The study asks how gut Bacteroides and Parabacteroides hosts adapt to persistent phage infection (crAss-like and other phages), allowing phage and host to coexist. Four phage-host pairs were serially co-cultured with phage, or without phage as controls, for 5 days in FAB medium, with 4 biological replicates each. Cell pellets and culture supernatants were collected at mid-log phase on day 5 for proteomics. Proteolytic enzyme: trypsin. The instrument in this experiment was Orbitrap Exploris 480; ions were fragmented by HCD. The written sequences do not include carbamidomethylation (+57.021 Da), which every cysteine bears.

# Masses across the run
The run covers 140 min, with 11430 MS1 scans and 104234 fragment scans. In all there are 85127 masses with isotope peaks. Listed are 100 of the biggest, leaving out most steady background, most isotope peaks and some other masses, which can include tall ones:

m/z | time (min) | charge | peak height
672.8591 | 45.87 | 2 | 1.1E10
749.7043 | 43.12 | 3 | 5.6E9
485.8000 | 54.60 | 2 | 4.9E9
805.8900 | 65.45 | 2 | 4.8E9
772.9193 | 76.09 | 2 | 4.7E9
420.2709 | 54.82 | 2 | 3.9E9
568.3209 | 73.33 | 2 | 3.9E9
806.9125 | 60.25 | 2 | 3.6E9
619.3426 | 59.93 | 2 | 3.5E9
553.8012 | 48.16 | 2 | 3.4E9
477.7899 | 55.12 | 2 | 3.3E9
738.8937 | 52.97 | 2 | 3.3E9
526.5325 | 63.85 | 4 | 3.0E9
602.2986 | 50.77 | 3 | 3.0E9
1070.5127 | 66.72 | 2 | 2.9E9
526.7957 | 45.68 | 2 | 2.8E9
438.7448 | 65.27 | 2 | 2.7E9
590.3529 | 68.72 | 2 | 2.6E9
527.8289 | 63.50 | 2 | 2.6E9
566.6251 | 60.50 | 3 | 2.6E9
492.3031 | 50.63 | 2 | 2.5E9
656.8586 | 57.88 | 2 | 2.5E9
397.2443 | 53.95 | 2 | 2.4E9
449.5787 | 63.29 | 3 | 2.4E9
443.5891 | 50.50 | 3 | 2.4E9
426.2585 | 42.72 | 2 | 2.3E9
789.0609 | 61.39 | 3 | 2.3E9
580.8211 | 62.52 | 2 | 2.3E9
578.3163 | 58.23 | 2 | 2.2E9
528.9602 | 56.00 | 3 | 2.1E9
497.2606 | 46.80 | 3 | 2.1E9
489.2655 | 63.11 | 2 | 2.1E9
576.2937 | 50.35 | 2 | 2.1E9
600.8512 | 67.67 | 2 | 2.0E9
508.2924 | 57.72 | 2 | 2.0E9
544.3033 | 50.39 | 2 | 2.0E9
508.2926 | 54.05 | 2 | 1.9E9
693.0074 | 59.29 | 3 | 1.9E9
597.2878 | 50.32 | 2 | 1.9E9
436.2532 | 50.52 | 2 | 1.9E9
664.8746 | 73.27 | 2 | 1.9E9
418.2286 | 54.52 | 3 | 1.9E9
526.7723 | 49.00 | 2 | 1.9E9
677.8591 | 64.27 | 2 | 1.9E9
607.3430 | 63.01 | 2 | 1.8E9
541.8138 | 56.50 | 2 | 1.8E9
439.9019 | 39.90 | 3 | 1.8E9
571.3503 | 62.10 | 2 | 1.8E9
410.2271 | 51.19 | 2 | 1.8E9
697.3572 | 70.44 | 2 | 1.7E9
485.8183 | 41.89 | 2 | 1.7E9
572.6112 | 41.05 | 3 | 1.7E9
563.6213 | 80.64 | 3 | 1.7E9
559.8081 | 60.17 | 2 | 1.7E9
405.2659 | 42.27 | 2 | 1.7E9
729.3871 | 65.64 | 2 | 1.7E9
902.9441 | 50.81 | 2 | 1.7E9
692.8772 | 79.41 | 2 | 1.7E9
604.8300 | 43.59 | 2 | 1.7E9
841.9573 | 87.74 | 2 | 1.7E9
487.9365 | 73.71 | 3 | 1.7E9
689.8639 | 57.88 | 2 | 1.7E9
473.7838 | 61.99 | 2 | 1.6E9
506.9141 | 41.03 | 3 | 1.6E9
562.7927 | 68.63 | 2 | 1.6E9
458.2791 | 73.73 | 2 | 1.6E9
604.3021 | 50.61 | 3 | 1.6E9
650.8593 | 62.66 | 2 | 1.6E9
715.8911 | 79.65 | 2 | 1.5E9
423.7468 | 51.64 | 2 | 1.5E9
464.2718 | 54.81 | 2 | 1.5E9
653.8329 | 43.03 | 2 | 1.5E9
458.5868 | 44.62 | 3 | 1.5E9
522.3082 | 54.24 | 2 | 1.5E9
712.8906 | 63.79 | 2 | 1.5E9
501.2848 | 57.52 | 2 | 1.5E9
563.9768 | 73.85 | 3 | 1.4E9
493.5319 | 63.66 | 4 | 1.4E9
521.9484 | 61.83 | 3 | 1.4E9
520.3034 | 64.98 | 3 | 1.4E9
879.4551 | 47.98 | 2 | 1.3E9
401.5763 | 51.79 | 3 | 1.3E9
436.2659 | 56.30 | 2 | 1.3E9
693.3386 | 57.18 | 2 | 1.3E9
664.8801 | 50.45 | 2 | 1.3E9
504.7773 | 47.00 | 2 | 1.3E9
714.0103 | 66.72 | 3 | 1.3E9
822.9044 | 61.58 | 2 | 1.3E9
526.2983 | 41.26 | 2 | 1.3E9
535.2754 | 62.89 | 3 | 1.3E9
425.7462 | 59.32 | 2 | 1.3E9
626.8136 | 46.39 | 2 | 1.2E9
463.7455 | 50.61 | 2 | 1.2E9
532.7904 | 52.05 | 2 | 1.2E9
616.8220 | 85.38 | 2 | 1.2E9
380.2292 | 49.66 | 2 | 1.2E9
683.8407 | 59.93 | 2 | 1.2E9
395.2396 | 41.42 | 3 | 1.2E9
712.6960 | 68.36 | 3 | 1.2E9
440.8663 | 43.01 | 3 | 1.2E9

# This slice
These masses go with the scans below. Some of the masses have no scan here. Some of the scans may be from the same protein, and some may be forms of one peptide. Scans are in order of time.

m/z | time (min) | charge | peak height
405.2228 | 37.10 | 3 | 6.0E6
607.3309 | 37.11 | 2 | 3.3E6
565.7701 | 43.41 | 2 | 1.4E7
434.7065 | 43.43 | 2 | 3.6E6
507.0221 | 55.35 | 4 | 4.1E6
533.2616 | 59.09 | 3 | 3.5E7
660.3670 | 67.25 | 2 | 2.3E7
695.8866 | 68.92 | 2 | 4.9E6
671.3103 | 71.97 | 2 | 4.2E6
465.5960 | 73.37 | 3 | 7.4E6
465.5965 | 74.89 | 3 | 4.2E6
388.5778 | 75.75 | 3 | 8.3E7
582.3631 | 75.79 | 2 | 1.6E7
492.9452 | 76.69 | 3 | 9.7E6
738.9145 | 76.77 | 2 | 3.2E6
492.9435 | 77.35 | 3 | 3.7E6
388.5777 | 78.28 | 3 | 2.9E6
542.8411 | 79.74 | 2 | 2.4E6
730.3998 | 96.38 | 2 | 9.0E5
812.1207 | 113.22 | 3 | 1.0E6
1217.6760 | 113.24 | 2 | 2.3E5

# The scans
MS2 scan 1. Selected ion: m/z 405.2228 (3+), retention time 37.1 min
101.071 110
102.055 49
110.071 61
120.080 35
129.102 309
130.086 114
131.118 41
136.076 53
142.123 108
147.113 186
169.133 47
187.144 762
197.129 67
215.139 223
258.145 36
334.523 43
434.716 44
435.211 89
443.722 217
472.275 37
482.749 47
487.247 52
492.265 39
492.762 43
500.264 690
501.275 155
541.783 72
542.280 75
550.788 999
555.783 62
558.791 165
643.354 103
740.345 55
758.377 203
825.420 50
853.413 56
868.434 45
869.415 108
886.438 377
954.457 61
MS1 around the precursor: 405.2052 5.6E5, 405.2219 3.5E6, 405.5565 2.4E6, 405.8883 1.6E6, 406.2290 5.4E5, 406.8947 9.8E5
Top candidate: ITLQDRPNEK
How sure: 0.99
Close rivals: none close
Annotated peaks: 147.113 (y_1) | 487.247 (y_4) | 643.354 (y_5) | 758.377 (y_6) | 886.438 (y_7) | 443.722 (y_7++) | 500.264 (y_8++) | 550.788 (y_9++) | 215.139 (b_2) | 129.102 (y_1-H2O) | 130.086 (y_1-NH3) | 258.145 (y_2-H2O) | 868.434 (y_7-H2O) | 869.415 (y_7-NH3) | 434.716 (y_7-H2O++) | 435.211 (y_7-NH3++) | 541.783 (y_9-H2O++) | 542.280 (y_9-NH3++) | 197.129 (b_2-H2O) | 187.144 (a_2) | 101.071 (imm(Q)) | 102.055 (imm(E))

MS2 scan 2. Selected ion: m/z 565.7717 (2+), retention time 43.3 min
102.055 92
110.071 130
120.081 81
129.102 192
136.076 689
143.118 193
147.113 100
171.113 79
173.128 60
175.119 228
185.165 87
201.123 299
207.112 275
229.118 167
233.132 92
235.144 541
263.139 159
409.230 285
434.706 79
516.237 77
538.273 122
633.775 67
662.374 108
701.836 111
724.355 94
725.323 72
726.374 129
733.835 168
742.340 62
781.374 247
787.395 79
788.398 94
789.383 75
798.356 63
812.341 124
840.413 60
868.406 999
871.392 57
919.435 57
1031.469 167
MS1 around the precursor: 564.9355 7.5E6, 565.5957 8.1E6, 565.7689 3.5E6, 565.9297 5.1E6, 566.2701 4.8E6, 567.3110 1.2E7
Top candidate: VYSGWEPHR
How sure: 0.99
Close rivals: none close
Annotated peaks: 175.119 (y_1) | 409.230 (y_3) | 538.273 (y_4) | 724.355 (y_5) | 781.374 (y_6) | 868.406 (y_7) | 434.706 (y_7++) | 1031.469 (y_8) | 516.237 (y_8++) | 263.139 (b_2) | 235.144 (a_2) | 102.055 (imm(E)) | 110.071 (imm(H)) | 136.076 (imm(Y))

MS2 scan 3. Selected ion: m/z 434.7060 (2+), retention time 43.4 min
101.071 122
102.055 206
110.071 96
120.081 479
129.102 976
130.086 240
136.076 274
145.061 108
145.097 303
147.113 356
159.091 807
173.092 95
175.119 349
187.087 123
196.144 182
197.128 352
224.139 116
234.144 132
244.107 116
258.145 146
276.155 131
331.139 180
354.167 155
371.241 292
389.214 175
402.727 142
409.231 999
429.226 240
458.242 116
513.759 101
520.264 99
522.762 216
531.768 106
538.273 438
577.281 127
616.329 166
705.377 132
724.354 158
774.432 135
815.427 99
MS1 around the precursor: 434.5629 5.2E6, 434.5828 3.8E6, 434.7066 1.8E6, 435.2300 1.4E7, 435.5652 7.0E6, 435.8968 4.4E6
Against scan 2, the neutral mass is about 262.13 Da lighter. The two peak together, so the shorter may have broken off the longer in the ion source. The peaks in common include scan 2's y_1, y_3, y_4 and y_5.
Top candidate: SGWEPHR
How sure: 0.90
Close rivals: none close
Annotated peaks: 175.119 (y_1) | 409.231 (y_3) | 538.273 (y_4) | 724.354 (y_5) | 145.061 (b_2) | 331.139 (b_3) | 520.264 (y_4-H2O) | 354.167 (y_5-NH3++) | 102.055 (imm(E)) | 110.071 (imm(H)) | 159.091 (imm(W))

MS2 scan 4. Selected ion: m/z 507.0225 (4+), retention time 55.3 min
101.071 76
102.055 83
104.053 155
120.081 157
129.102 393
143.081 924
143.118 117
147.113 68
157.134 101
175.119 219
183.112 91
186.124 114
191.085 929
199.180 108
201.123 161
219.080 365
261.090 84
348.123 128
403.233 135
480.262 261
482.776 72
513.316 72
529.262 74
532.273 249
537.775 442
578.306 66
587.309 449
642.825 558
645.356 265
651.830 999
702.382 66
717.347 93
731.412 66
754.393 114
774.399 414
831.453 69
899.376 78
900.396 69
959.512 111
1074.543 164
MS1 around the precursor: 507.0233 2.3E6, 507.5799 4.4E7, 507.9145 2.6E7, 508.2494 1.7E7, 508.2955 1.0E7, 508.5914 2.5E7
Top candidate: LISGFSEQITPKEYKER
How sure: 0.60
Close rivals: none close
Annotated peaks: 175.119 (y_1) | 754.393 (y_12++) | 587.309 (b_6-H2O) | 199.180 (a_2) | 101.071 (imm(Q)) | 102.055 (imm(E)) | 120.081 (imm(F))
Probable second peptide in the scan: SMEVDGKEIEIDR, charge 3, m/z 507.58; its peaks: 219.080 (b_2) | 348.123 (b_3) | 403.233 (y_3) | 532.273 (y_4) | 645.356 (y_5) | 774.399 (y_6) | 959.512 (y_8) | 1074.543 (y_9)

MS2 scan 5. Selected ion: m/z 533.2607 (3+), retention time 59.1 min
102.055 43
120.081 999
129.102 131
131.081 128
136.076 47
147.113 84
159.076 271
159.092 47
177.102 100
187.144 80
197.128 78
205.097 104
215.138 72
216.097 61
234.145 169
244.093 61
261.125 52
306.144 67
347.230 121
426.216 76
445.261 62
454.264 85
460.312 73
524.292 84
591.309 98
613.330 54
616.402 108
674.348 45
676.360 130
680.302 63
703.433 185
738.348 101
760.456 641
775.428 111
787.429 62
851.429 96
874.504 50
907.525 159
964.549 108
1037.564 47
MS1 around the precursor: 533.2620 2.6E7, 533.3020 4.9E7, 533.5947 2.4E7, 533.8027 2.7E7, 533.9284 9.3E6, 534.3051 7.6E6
Top candidate: NEMWYVVSADKGAK
How sure: 0.90
Close rivals: none close
Annotated peaks: 147.113 (y_1) | 676.360 (y_7) | 775.428 (y_8) | 874.504 (y_9) | 1037.564 (y_10) | 244.093 (b_2) | 129.102 (y_1-H2O) | 216.097 (a_2) | 102.055 (imm(E)) | 136.076 (imm(Y)) | 159.092 (imm(W))
Probable second peptide in the scan: TGFGSGVIISK, charge 2, m/z 533.30; its peaks: 159.076 (b_2) | 234.145 (y_2) | 306.144 (b_3) | 347.230 (y_3) | 460.312 (y_4) | 616.402 (y_6) | 703.433 (y_7) | 760.456 (y_8) | 907.525 (y_9) | 964.549 (y_10)

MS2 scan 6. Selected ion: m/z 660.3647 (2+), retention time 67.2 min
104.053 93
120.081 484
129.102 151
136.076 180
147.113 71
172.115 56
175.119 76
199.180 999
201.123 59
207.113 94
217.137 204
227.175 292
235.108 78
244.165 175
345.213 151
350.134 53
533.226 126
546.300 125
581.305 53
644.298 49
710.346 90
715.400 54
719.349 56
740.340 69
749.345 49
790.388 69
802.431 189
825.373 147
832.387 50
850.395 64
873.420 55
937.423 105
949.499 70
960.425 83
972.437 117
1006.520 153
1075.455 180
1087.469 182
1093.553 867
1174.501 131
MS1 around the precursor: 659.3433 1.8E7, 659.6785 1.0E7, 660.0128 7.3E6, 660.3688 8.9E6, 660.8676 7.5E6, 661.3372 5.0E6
Top candidate: LISGFSEQITPK
How sure: 0.99
Close rivals: none close
Annotated peaks: 147.113 (y_1) | 244.165 (y_2) | 345.213 (y_3) | 715.400 (y_6) | 802.431 (y_7) | 949.499 (y_8) | 1006.520 (y_9) | 1093.553 (y_10) | 227.175 (b_2) | 129.102 (y_1-H2O) | 199.180 (a_2) | 201.123 (IS internal) | 120.081 (imm(F))
Probable second peptide in the scan: FSDFDESYGVR, charge 2, m/z 661.29; its peaks: 175.119 (y_1) | 235.108 (b_2) | 350.134 (b_3) | 581.305 (y_5) | 710.346 (y_6) | 825.373 (y_7) | 972.437 (y_8) | 1087.469 (y_9) | 1174.501 (y_10)

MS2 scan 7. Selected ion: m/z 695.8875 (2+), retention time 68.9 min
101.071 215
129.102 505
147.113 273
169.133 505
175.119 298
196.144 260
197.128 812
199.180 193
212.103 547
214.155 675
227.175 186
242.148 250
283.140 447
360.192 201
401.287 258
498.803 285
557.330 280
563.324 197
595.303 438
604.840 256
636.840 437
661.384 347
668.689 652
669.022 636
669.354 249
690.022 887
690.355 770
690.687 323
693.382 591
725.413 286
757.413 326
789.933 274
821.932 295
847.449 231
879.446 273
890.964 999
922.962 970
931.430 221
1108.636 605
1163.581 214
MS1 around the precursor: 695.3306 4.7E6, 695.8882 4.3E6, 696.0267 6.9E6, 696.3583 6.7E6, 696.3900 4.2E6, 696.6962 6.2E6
Top candidate: PNAPLNNLPEIAK
How sure: 0.75
Close rivals: none close
Annotated peaks: 147.113 (y_1) | 557.330 (y_5) | 1108.636 (y_10) | 212.103 (b_2) | 283.140 (b_3) | 129.102 (y_1-H2O)

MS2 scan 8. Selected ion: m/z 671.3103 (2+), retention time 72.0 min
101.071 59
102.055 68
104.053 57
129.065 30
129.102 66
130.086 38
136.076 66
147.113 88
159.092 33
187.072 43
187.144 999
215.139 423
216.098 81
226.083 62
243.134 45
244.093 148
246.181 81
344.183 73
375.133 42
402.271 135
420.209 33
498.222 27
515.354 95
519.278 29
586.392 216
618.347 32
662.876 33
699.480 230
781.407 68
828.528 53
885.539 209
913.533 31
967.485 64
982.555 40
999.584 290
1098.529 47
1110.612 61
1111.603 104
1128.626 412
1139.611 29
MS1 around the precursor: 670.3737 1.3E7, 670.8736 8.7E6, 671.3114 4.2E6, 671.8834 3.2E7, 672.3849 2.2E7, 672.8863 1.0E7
Against scan 5, the neutral mass is about 256.15 Da lighter. Shared peaks include scan 5's b_2 and y_1. Shifted by that mass: that scan's y_7 to 420.209 (y_4 here), y_8 to 519.278 (y_5 here), y_9 to 618.347 (y_6 here), y_10 to 781.407 (y_7 here).
Top candidate: NEMWYVVSADK
How sure: 0.99
Close rivals: none close
Annotated peaks: 147.113 (y_1) | 420.209 (y_4) | 519.278 (y_5) | 618.347 (y_6) | 781.407 (y_7) | 967.485 (y_8) | 1098.529 (y_9) | 244.093 (b_2) | 375.133 (b_3) | 129.102 (y_1-H2O) | 130.086 (y_1-NH3) | 226.083 (b_2-H2O) | 216.098 (a_2) | 102.055 (imm(E)) | 104.053 (imm(M)) | 136.076 (imm(Y)) | 159.092 (imm(W))
Probable second peptide in the scan: TLENGEIALGVVK, charge 2, m/z 671.88; its peaks: 215.139 (b_2) | 246.181 (y_2) | 344.183 (b_3) | 402.271 (y_4) | 515.354 (y_5) | 586.392 (y_6) | 699.480 (y_7) | 885.539 (y_9) | 999.584 (y_10) | 1128.626 (y_11)

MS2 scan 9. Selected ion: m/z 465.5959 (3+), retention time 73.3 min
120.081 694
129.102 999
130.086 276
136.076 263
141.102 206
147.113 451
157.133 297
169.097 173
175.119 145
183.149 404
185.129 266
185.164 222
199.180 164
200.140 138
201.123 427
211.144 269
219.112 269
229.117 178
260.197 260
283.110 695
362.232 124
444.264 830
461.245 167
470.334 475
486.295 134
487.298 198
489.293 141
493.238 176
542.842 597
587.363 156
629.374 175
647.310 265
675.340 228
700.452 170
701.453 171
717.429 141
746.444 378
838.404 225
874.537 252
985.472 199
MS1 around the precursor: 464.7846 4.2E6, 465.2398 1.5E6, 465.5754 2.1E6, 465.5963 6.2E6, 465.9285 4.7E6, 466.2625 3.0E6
Top candidate: M(+15.99)YPLKFEPILK
How sure: 0.99
Close rivals: none close
Annotated peaks: 147.113 (y_1) | 260.197 (y_2) | 470.334 (y_4) | 746.444 (y_6) | 874.537 (y_7) | 542.842 (y_9++) | 362.232 (y_9+++) | 129.102 (y_1-H2O) | 130.086 (y_1-NH3) | 283.110 (a_2) | 444.264 (parent-CH4SO+++) | 120.081 (imm(F)) | 136.076 (imm(Y))

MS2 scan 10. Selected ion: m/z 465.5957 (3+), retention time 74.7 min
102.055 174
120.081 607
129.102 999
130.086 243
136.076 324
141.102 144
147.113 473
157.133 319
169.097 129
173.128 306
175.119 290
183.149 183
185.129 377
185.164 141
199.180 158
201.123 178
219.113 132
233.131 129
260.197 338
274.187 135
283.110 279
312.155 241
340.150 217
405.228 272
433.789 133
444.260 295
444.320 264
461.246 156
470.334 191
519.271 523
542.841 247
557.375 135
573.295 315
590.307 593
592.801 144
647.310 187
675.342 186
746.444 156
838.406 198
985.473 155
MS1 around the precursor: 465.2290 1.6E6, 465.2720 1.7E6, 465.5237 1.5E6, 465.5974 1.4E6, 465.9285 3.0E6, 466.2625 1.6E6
The same precursor as scan 9. The peaks in common include that scan's y_1, y_2, y_4, y_6 and y_9++.
Top candidate: M(+15.99)YPLKFEPILK
How sure: 0.99
Close rivals: none close
Annotated peaks: 147.113 (y_1) | 260.197 (y_2) | 470.334 (y_4) | 746.444 (y_6) | 542.841 (y_9++) | 129.102 (y_1-H2O) | 130.086 (y_1-NH3) | 283.110 (a_2) | 444.260 (parent-CH4SO+++) | 102.055 (imm(E)) | 120.081 (imm(F)) | 136.076 (imm(Y))

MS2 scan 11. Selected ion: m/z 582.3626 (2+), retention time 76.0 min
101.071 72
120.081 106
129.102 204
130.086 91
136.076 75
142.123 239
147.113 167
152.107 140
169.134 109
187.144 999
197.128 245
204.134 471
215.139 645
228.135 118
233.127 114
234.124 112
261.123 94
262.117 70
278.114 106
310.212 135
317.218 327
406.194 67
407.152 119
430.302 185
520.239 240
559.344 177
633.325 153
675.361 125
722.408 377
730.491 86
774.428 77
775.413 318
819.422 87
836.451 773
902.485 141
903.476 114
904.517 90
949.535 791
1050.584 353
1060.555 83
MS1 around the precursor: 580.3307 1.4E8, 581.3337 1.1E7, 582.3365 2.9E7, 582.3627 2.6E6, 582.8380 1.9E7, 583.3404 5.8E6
Top candidate: FGTKFPLLIK
How sure: 0.90
Close rivals: none close
Annotated peaks: 147.113 (y_1) | 730.491 (y_6) | 904.517 (b_8) | 129.102 (y_1-H2O) | 130.086 (y_1-NH3) | 774.428 (b_7-NH3) | 120.081 (imm(F))
Probable second peptide in the scan: LTLNYEIIGK, charge 2, m/z 582.34; its peaks: 204.134 (y_2) | 215.139 (b_2) | 317.218 (y_3) | 430.302 (y_4) | 559.344 (y_5) | 722.408 (y_6) | 836.451 (y_7) | 949.535 (y_8) | 1050.584 (y_9)

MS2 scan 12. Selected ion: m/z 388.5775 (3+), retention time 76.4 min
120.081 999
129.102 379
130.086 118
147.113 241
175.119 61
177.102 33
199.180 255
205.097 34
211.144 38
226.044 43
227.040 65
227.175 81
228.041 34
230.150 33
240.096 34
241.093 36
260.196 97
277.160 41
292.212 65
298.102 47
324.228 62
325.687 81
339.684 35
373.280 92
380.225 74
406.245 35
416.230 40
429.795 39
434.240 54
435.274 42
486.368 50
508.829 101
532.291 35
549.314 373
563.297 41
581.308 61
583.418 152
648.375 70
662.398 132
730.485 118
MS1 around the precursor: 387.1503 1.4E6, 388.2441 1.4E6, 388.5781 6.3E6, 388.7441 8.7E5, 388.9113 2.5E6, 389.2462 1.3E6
Top candidate: FGTKFPLLIK
How sure: 0.99
Close rivals: none close
Annotated peaks: 147.113 (y_1) | 260.196 (y_2) | 373.280 (y_3) | 486.368 (y_4) | 583.418 (y_5) | 292.212 (y_5++) | 730.485 (y_6) | 429.795 (y_7++) | 508.829 (y_9++) | 205.097 (b_2) | 434.240 (b_4) | 581.308 (b_5) | 339.684 (b_6++) | 129.102 (y_1-H2O) | 130.086 (y_1-NH3) | 416.230 (b_4-H2O) | 563.297 (b_5-H2O) | 177.102 (a_2) | 406.245 (a_4) | 199.180 (LL-CO internal) | 211.144 (PL internal) | 227.175 (LL internal) | 230.150 (TK internal) | 324.228 (PLL internal) | 120.081 (imm(F))

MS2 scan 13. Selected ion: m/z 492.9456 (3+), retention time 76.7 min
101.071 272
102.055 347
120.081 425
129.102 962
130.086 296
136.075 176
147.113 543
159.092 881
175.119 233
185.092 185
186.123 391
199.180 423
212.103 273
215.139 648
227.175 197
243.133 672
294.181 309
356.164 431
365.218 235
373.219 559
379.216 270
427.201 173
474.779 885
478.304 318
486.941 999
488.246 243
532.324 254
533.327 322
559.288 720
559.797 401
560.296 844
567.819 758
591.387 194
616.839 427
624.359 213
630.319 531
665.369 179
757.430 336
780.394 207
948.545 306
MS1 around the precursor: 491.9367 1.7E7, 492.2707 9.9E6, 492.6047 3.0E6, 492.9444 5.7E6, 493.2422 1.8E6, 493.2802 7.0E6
Top candidate: QTLWGGDKIIAFK
How sure: 0.99
Close rivals: none close
Annotated peaks: 147.113 (y_1) | 294.181 (y_2) | 365.218 (y_3) | 478.304 (y_4) | 591.387 (y_5) | 948.545 (y_9) | 474.779 (y_9++) | 567.819 (y_10++) | 624.359 (y_11++) | 129.102 (y_1-H2O) | 130.086 (y_1-NH3) | 212.103 (b_2-H2O) | 101.071 (a_1) | 486.941 (parent-H2O+++) | 199.180 (II-CO internal) | 215.139 (TL internal) | 227.175 (II internal) | 120.081 (imm(F)) | 159.092 (imm(W))

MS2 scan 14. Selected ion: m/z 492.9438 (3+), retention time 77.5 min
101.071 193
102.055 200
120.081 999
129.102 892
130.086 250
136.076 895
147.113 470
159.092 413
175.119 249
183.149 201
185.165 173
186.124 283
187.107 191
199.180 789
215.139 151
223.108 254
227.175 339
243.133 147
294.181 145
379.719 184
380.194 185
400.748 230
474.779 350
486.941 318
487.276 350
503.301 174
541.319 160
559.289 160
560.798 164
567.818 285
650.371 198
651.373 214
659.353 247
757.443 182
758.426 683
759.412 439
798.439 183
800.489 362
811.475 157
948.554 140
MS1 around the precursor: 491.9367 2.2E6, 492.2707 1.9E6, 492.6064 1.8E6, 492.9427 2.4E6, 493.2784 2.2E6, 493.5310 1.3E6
The same precursor as scan 13. Shared peaks include that scan's y_1, y_2, y_9, y_9++ and y_10++.
Top candidate: QTLWGGDKIIAFK
How sure: 0.90
Close rivals: none close
Annotated peaks: 147.113 (y_1) | 294.181 (y_2) | 948.554 (y_9) | 474.779 (y_9++) | 567.818 (y_10++) | 129.102 (y_1-H2O) | 130.086 (y_1-NH3) | 101.071 (a_1) | 486.941 (parent-H2O+++) | 120.081 (imm(F)) | 159.092 (imm(W)) | 487.276 (parent-H2O+++ iso1)

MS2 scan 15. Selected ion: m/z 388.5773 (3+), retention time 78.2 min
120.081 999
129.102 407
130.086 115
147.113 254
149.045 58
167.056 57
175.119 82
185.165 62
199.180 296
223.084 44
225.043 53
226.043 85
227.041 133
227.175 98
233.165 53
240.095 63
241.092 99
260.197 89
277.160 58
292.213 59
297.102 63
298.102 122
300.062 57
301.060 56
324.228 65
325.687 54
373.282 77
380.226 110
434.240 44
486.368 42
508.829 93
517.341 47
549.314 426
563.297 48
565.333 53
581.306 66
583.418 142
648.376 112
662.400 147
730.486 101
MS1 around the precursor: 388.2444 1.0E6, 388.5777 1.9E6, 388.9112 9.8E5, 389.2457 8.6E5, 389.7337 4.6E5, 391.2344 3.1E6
Same precursor as scan 12, but 2 min later. Shared peaks include that scan's y_1, y_2, y_3, y_4, y_5, y_5++, y_6 and y_9++.
Top candidate: FGTKFPLLIK
How sure: 0.99
Close rivals: none close
Annotated peaks: 147.113 (y_1) | 260.197 (y_2) | 373.282 (y_3) | 486.368 (y_4) | 583.418 (y_5) | 292.213 (y_5++) | 730.486 (y_6) | 508.829 (y_9++) | 434.240 (b_4) | 581.306 (b_5) | 129.102 (y_1-H2O) | 130.086 (y_1-NH3) | 563.297 (b_5-H2O) | 199.180 (LL-CO internal) | 227.175 (LL internal) | 324.228 (PLL internal) | 120.081 (imm(F))

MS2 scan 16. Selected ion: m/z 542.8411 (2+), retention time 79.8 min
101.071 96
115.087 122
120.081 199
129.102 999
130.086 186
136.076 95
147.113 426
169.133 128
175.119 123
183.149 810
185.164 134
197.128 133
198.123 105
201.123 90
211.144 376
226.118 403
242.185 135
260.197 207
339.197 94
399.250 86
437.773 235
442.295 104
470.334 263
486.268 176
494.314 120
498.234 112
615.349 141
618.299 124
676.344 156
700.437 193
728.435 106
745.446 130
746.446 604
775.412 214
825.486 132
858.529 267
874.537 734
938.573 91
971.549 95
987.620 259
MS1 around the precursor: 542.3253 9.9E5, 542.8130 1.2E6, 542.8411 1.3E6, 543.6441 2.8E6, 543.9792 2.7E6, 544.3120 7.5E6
Relative to scan 10, this peptide measures about 310.10 Da lighter. The peaks in common include scan 10's y_1, y_2, y_4 and y_6.
Top candidate: PLKFEPILK
How sure: 0.99
Close rivals: none close
Annotated peaks: 147.113 (y_1) | 260.197 (y_2) | 470.334 (y_4) | 746.446 (y_6) | 874.537 (y_7) | 437.773 (y_7++) | 987.620 (y_8) | 494.314 (y_8++) | 211.144 (b_2) | 615.349 (b_5) | 825.486 (b_7) | 938.573 (b_8) | 129.102 (y_1-H2O) | 130.086 (y_1-NH3) | 242.185 (y_2-H2O) | 728.435 (y_6-H2O) | 183.149 (a_2) | 120.081 (imm(F))

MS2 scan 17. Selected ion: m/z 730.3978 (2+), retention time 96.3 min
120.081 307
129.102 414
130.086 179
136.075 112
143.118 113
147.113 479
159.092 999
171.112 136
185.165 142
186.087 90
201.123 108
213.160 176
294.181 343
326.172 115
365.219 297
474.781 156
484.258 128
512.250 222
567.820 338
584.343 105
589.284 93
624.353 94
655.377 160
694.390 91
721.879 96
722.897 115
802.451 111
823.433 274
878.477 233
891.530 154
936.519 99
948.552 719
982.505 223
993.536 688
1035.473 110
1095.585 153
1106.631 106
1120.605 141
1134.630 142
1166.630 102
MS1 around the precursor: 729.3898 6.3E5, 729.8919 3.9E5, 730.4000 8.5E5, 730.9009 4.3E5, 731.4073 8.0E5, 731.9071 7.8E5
Compared with scan 14, this peptide measures about 17.03 Da lighter. Recurring here: scan 14's y_1, y_2, y_9, y_9++ and y_10++.
Top candidate: (-17.03)-QTLWGGDKIIAFK
How sure: 0.99
Close rivals: none close
Annotated peaks: 147.113 (y_1) | 294.181 (y_2) | 365.219 (y_3) | 891.530 (y_8) | 948.552 (y_9) | 474.781 (y_9++) | 1134.630 (y_10) | 567.820 (y_10++) | 326.172 (b_3) | 512.250 (b_4) | 982.505 (b_9) | 1095.585 (b_10) | 1166.630 (b_11) | 129.102 (y_1-H2O) | 130.086 (y_1-NH3) | 484.258 (a_4) | 120.081 (imm(F)) | 159.092 (imm(W))

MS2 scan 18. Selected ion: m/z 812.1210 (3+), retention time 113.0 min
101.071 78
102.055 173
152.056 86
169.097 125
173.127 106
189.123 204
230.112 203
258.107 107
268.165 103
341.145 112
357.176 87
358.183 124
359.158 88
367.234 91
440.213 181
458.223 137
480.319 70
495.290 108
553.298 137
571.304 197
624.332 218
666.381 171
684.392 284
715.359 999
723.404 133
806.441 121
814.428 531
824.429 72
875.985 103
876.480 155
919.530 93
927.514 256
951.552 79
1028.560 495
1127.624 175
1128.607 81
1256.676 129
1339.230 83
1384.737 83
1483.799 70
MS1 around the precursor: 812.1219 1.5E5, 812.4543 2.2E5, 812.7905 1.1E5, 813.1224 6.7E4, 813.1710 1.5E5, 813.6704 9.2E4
Top candidate: AGETVLLPAVVQEVTIVPEEGGVK
How sure: 0.99
Close rivals: none close
Annotated peaks: 715.359 (y_7) | 358.183 (y_7++) | 814.428 (y_8) | 927.514 (y_9) | 1028.560 (y_10) | 1127.624 (y_11) | 1256.676 (y_12) | 1384.737 (y_13) | 1483.799 (y_14) | 875.985 (y_17++) | 258.107 (b_3) | 359.158 (b_4) | 458.223 (b_5) | 571.304 (b_6) | 684.392 (b_7) | 951.552 (b_10) | 341.145 (b_4-H2O) | 440.213 (b_5-H2O) | 553.298 (b_6-H2O) | 666.381 (b_7-H2O) | 101.071 (a_2) | 230.112 (a_3) | 806.441 (parent-NH3+++) | 169.097 (PA internal) | 268.165 (PAV internal) | 357.176 (VQE internal) | 367.234 (PAVV internal) | 495.290 (PAVVQ internal) | 624.332 (PAVVQE internal) | 102.055 (imm(E)) | 876.480 (y_17++ iso1)

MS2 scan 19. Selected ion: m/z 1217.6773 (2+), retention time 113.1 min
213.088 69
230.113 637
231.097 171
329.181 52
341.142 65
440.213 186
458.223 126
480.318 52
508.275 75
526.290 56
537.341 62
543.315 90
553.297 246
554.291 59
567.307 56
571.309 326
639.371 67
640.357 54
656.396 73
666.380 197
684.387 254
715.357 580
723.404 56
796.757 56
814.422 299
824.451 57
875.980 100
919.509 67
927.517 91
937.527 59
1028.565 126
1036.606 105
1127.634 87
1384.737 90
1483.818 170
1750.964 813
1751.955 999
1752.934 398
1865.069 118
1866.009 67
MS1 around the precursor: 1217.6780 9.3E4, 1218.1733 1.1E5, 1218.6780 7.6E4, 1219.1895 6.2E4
The same neutral mass as scan 18, in a different charge state and at about the same time. Shared peaks include scan 18's y_7, y_8, y_9, y_10, y_11, y_13, y_14 and y_17++.
Top candidate: AGETVLLPAVVQEVTIVPEEGGVK
How sure: 0.90
Close rivals: none close
Annotated peaks: 715.357 (y_7) | 814.422 (y_8) | 927.517 (y_9) | 1028.565 (y_10) | 1127.634 (y_11) | 1384.737 (y_13) | 1483.818 (y_14) | 1750.964 (y_17) | 875.980 (y_17++) | 458.223 (b_5) | 571.309 (b_6) | 684.387 (b_7) | 341.142 (b_4-H2O) | 440.213 (b_5-H2O) | 553.297 (b_6-H2O) | 666.380 (b_7-H2O) | 230.113 (a_3) | 543.315 (a_6) | 656.396 (a_7) | 213.088 (ET-H2O internal) | 231.097 (ET internal) | 1751.955 (y_17 iso1)

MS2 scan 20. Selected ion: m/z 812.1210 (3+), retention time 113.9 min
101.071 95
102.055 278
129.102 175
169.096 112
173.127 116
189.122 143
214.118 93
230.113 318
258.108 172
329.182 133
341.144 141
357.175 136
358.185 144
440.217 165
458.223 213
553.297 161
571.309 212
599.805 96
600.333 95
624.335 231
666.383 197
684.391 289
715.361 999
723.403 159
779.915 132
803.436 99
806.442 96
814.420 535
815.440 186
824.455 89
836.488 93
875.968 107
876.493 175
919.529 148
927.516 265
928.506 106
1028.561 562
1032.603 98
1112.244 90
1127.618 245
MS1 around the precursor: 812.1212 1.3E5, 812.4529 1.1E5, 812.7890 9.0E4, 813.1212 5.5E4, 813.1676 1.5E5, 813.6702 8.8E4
The same precursor as scan 18. The peaks in common include that scan's b_6, b_7, y_7, y_7++, y_8, y_9, y_10 and y_11.
Top candidate: AGETVLLPAVVQEVTIVPEEGGVK
How sure: 0.90
Close rivals: none close
Annotated peaks: 715.361 (y_7) | 358.185 (y_7++) | 814.420 (y_8) | 927.516 (y_9) | 1028.561 (y_10) | 1127.618 (y_11) | 258.108 (b_3) | 458.223 (b_5) | 571.309 (b_6) | 684.391 (b_7) | 129.102 (y_1-H2O) | 341.144 (b_4-H2O) | 440.217 (b_5-H2O) | 553.297 (b_6-H2O) | 666.383 (b_7-H2O) | 1032.603 (b_11-H2O) | 101.071 (a_2) | 230.113 (a_3) | 806.442 (parent-NH3+++) | 169.096 (PA internal) | 214.118 (GGV internal) | 357.175 (VQE internal) | 624.335 (PAVVQE internal) | 102.055 (imm(E))

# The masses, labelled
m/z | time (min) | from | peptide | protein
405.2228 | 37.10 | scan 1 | ITLQDRPNEK | DUF4249 domain-containing protein (A0AAQ0LM88)
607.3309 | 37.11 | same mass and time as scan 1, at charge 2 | ITLQDRPNEK | DUF4249 domain-containing protein (A0AAQ0LM88)
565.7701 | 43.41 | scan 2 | VYSGWEPHR | DUF4249 domain-containing protein (A0AAQ0LM88)
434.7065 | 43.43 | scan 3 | SGWEPHR | DUF4249 domain-containing protein (A0AAQ0LM88)
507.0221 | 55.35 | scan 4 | LISGFSEQITPKEYKER (uncertain) | Phosphohexomutase (A0A415MWX7), if the peptide is right
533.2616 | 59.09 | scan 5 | NEMWYVVSADKGAK | Phosphohexomutase (A0A415MWX7)
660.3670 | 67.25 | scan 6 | LISGFSEQITPK | Phosphohexomutase (A0A415MWX7)
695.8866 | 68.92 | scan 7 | PNAPLNNLPEIAK (uncertain) | DUF4249 domain-containing protein (A0AAQ0LM88), if the peptide is right
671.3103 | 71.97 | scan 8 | NEMWYVVSADK | Phosphohexomutase (A0A415MWX7)
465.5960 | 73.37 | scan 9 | M(+15.99)YPLKFEPILK | Phosphohexomutase (A0A415MWX7)
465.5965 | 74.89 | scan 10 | M(+15.99)YPLKFEPILK | Phosphohexomutase (A0A415MWX7)
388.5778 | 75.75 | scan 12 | FGTKFPLLIK | Phosphohexomutase (A0A415MWX7)
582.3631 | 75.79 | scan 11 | FGTKFPLLIK | Phosphohexomutase (A0A415MWX7)
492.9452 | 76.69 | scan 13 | QTLWGGDKIIAFK | Phosphohexomutase (A0A415MWX7)
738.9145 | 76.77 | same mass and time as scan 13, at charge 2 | QTLWGGDKIIAFK | Phosphohexomutase (A0A415MWX7)
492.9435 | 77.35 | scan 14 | QTLWGGDKIIAFK | Phosphohexomutase (A0A415MWX7)
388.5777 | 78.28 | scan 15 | FGTKFPLLIK | Phosphohexomutase (A0A415MWX7)
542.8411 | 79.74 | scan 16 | PLKFEPILK | Phosphohexomutase (A0A415MWX7)
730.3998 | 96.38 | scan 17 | (-17.03)-QTLWGGDKIIAFK | Phosphohexomutase (A0A415MWX7)
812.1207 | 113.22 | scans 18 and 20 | AGETVLLPAVVQEVTIVPEEGGVK | Phosphohexomutase (A0A415MWX7)
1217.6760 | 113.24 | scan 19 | AGETVLLPAVVQEVTIVPEEGGVK | Phosphohexomutase (A0A415MWX7)

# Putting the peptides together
- Scans 1, 2 and 3: 3 peptides of DUF4249 domain-containing protein (DWX27_15340, A0AAQ0LM88, Bacteroides intestinalis). These scans cover residues 166-174 and 178-187 of its 364 residues. Scan 7 may belong here too.
- Scans 5, 6, 8, 9, 10, 11, 12, 13, 14, 15, 16, 17, 18, 19 and 20: 8 peptides of Phosphohexomutase (DWZ95_21735, A0A415MWX7, Bacteroides intestinalis). These scans cover residues 1-24, 79-88, 117-142 and 295-318 of its 324 residues. Scan 4 may belong here too.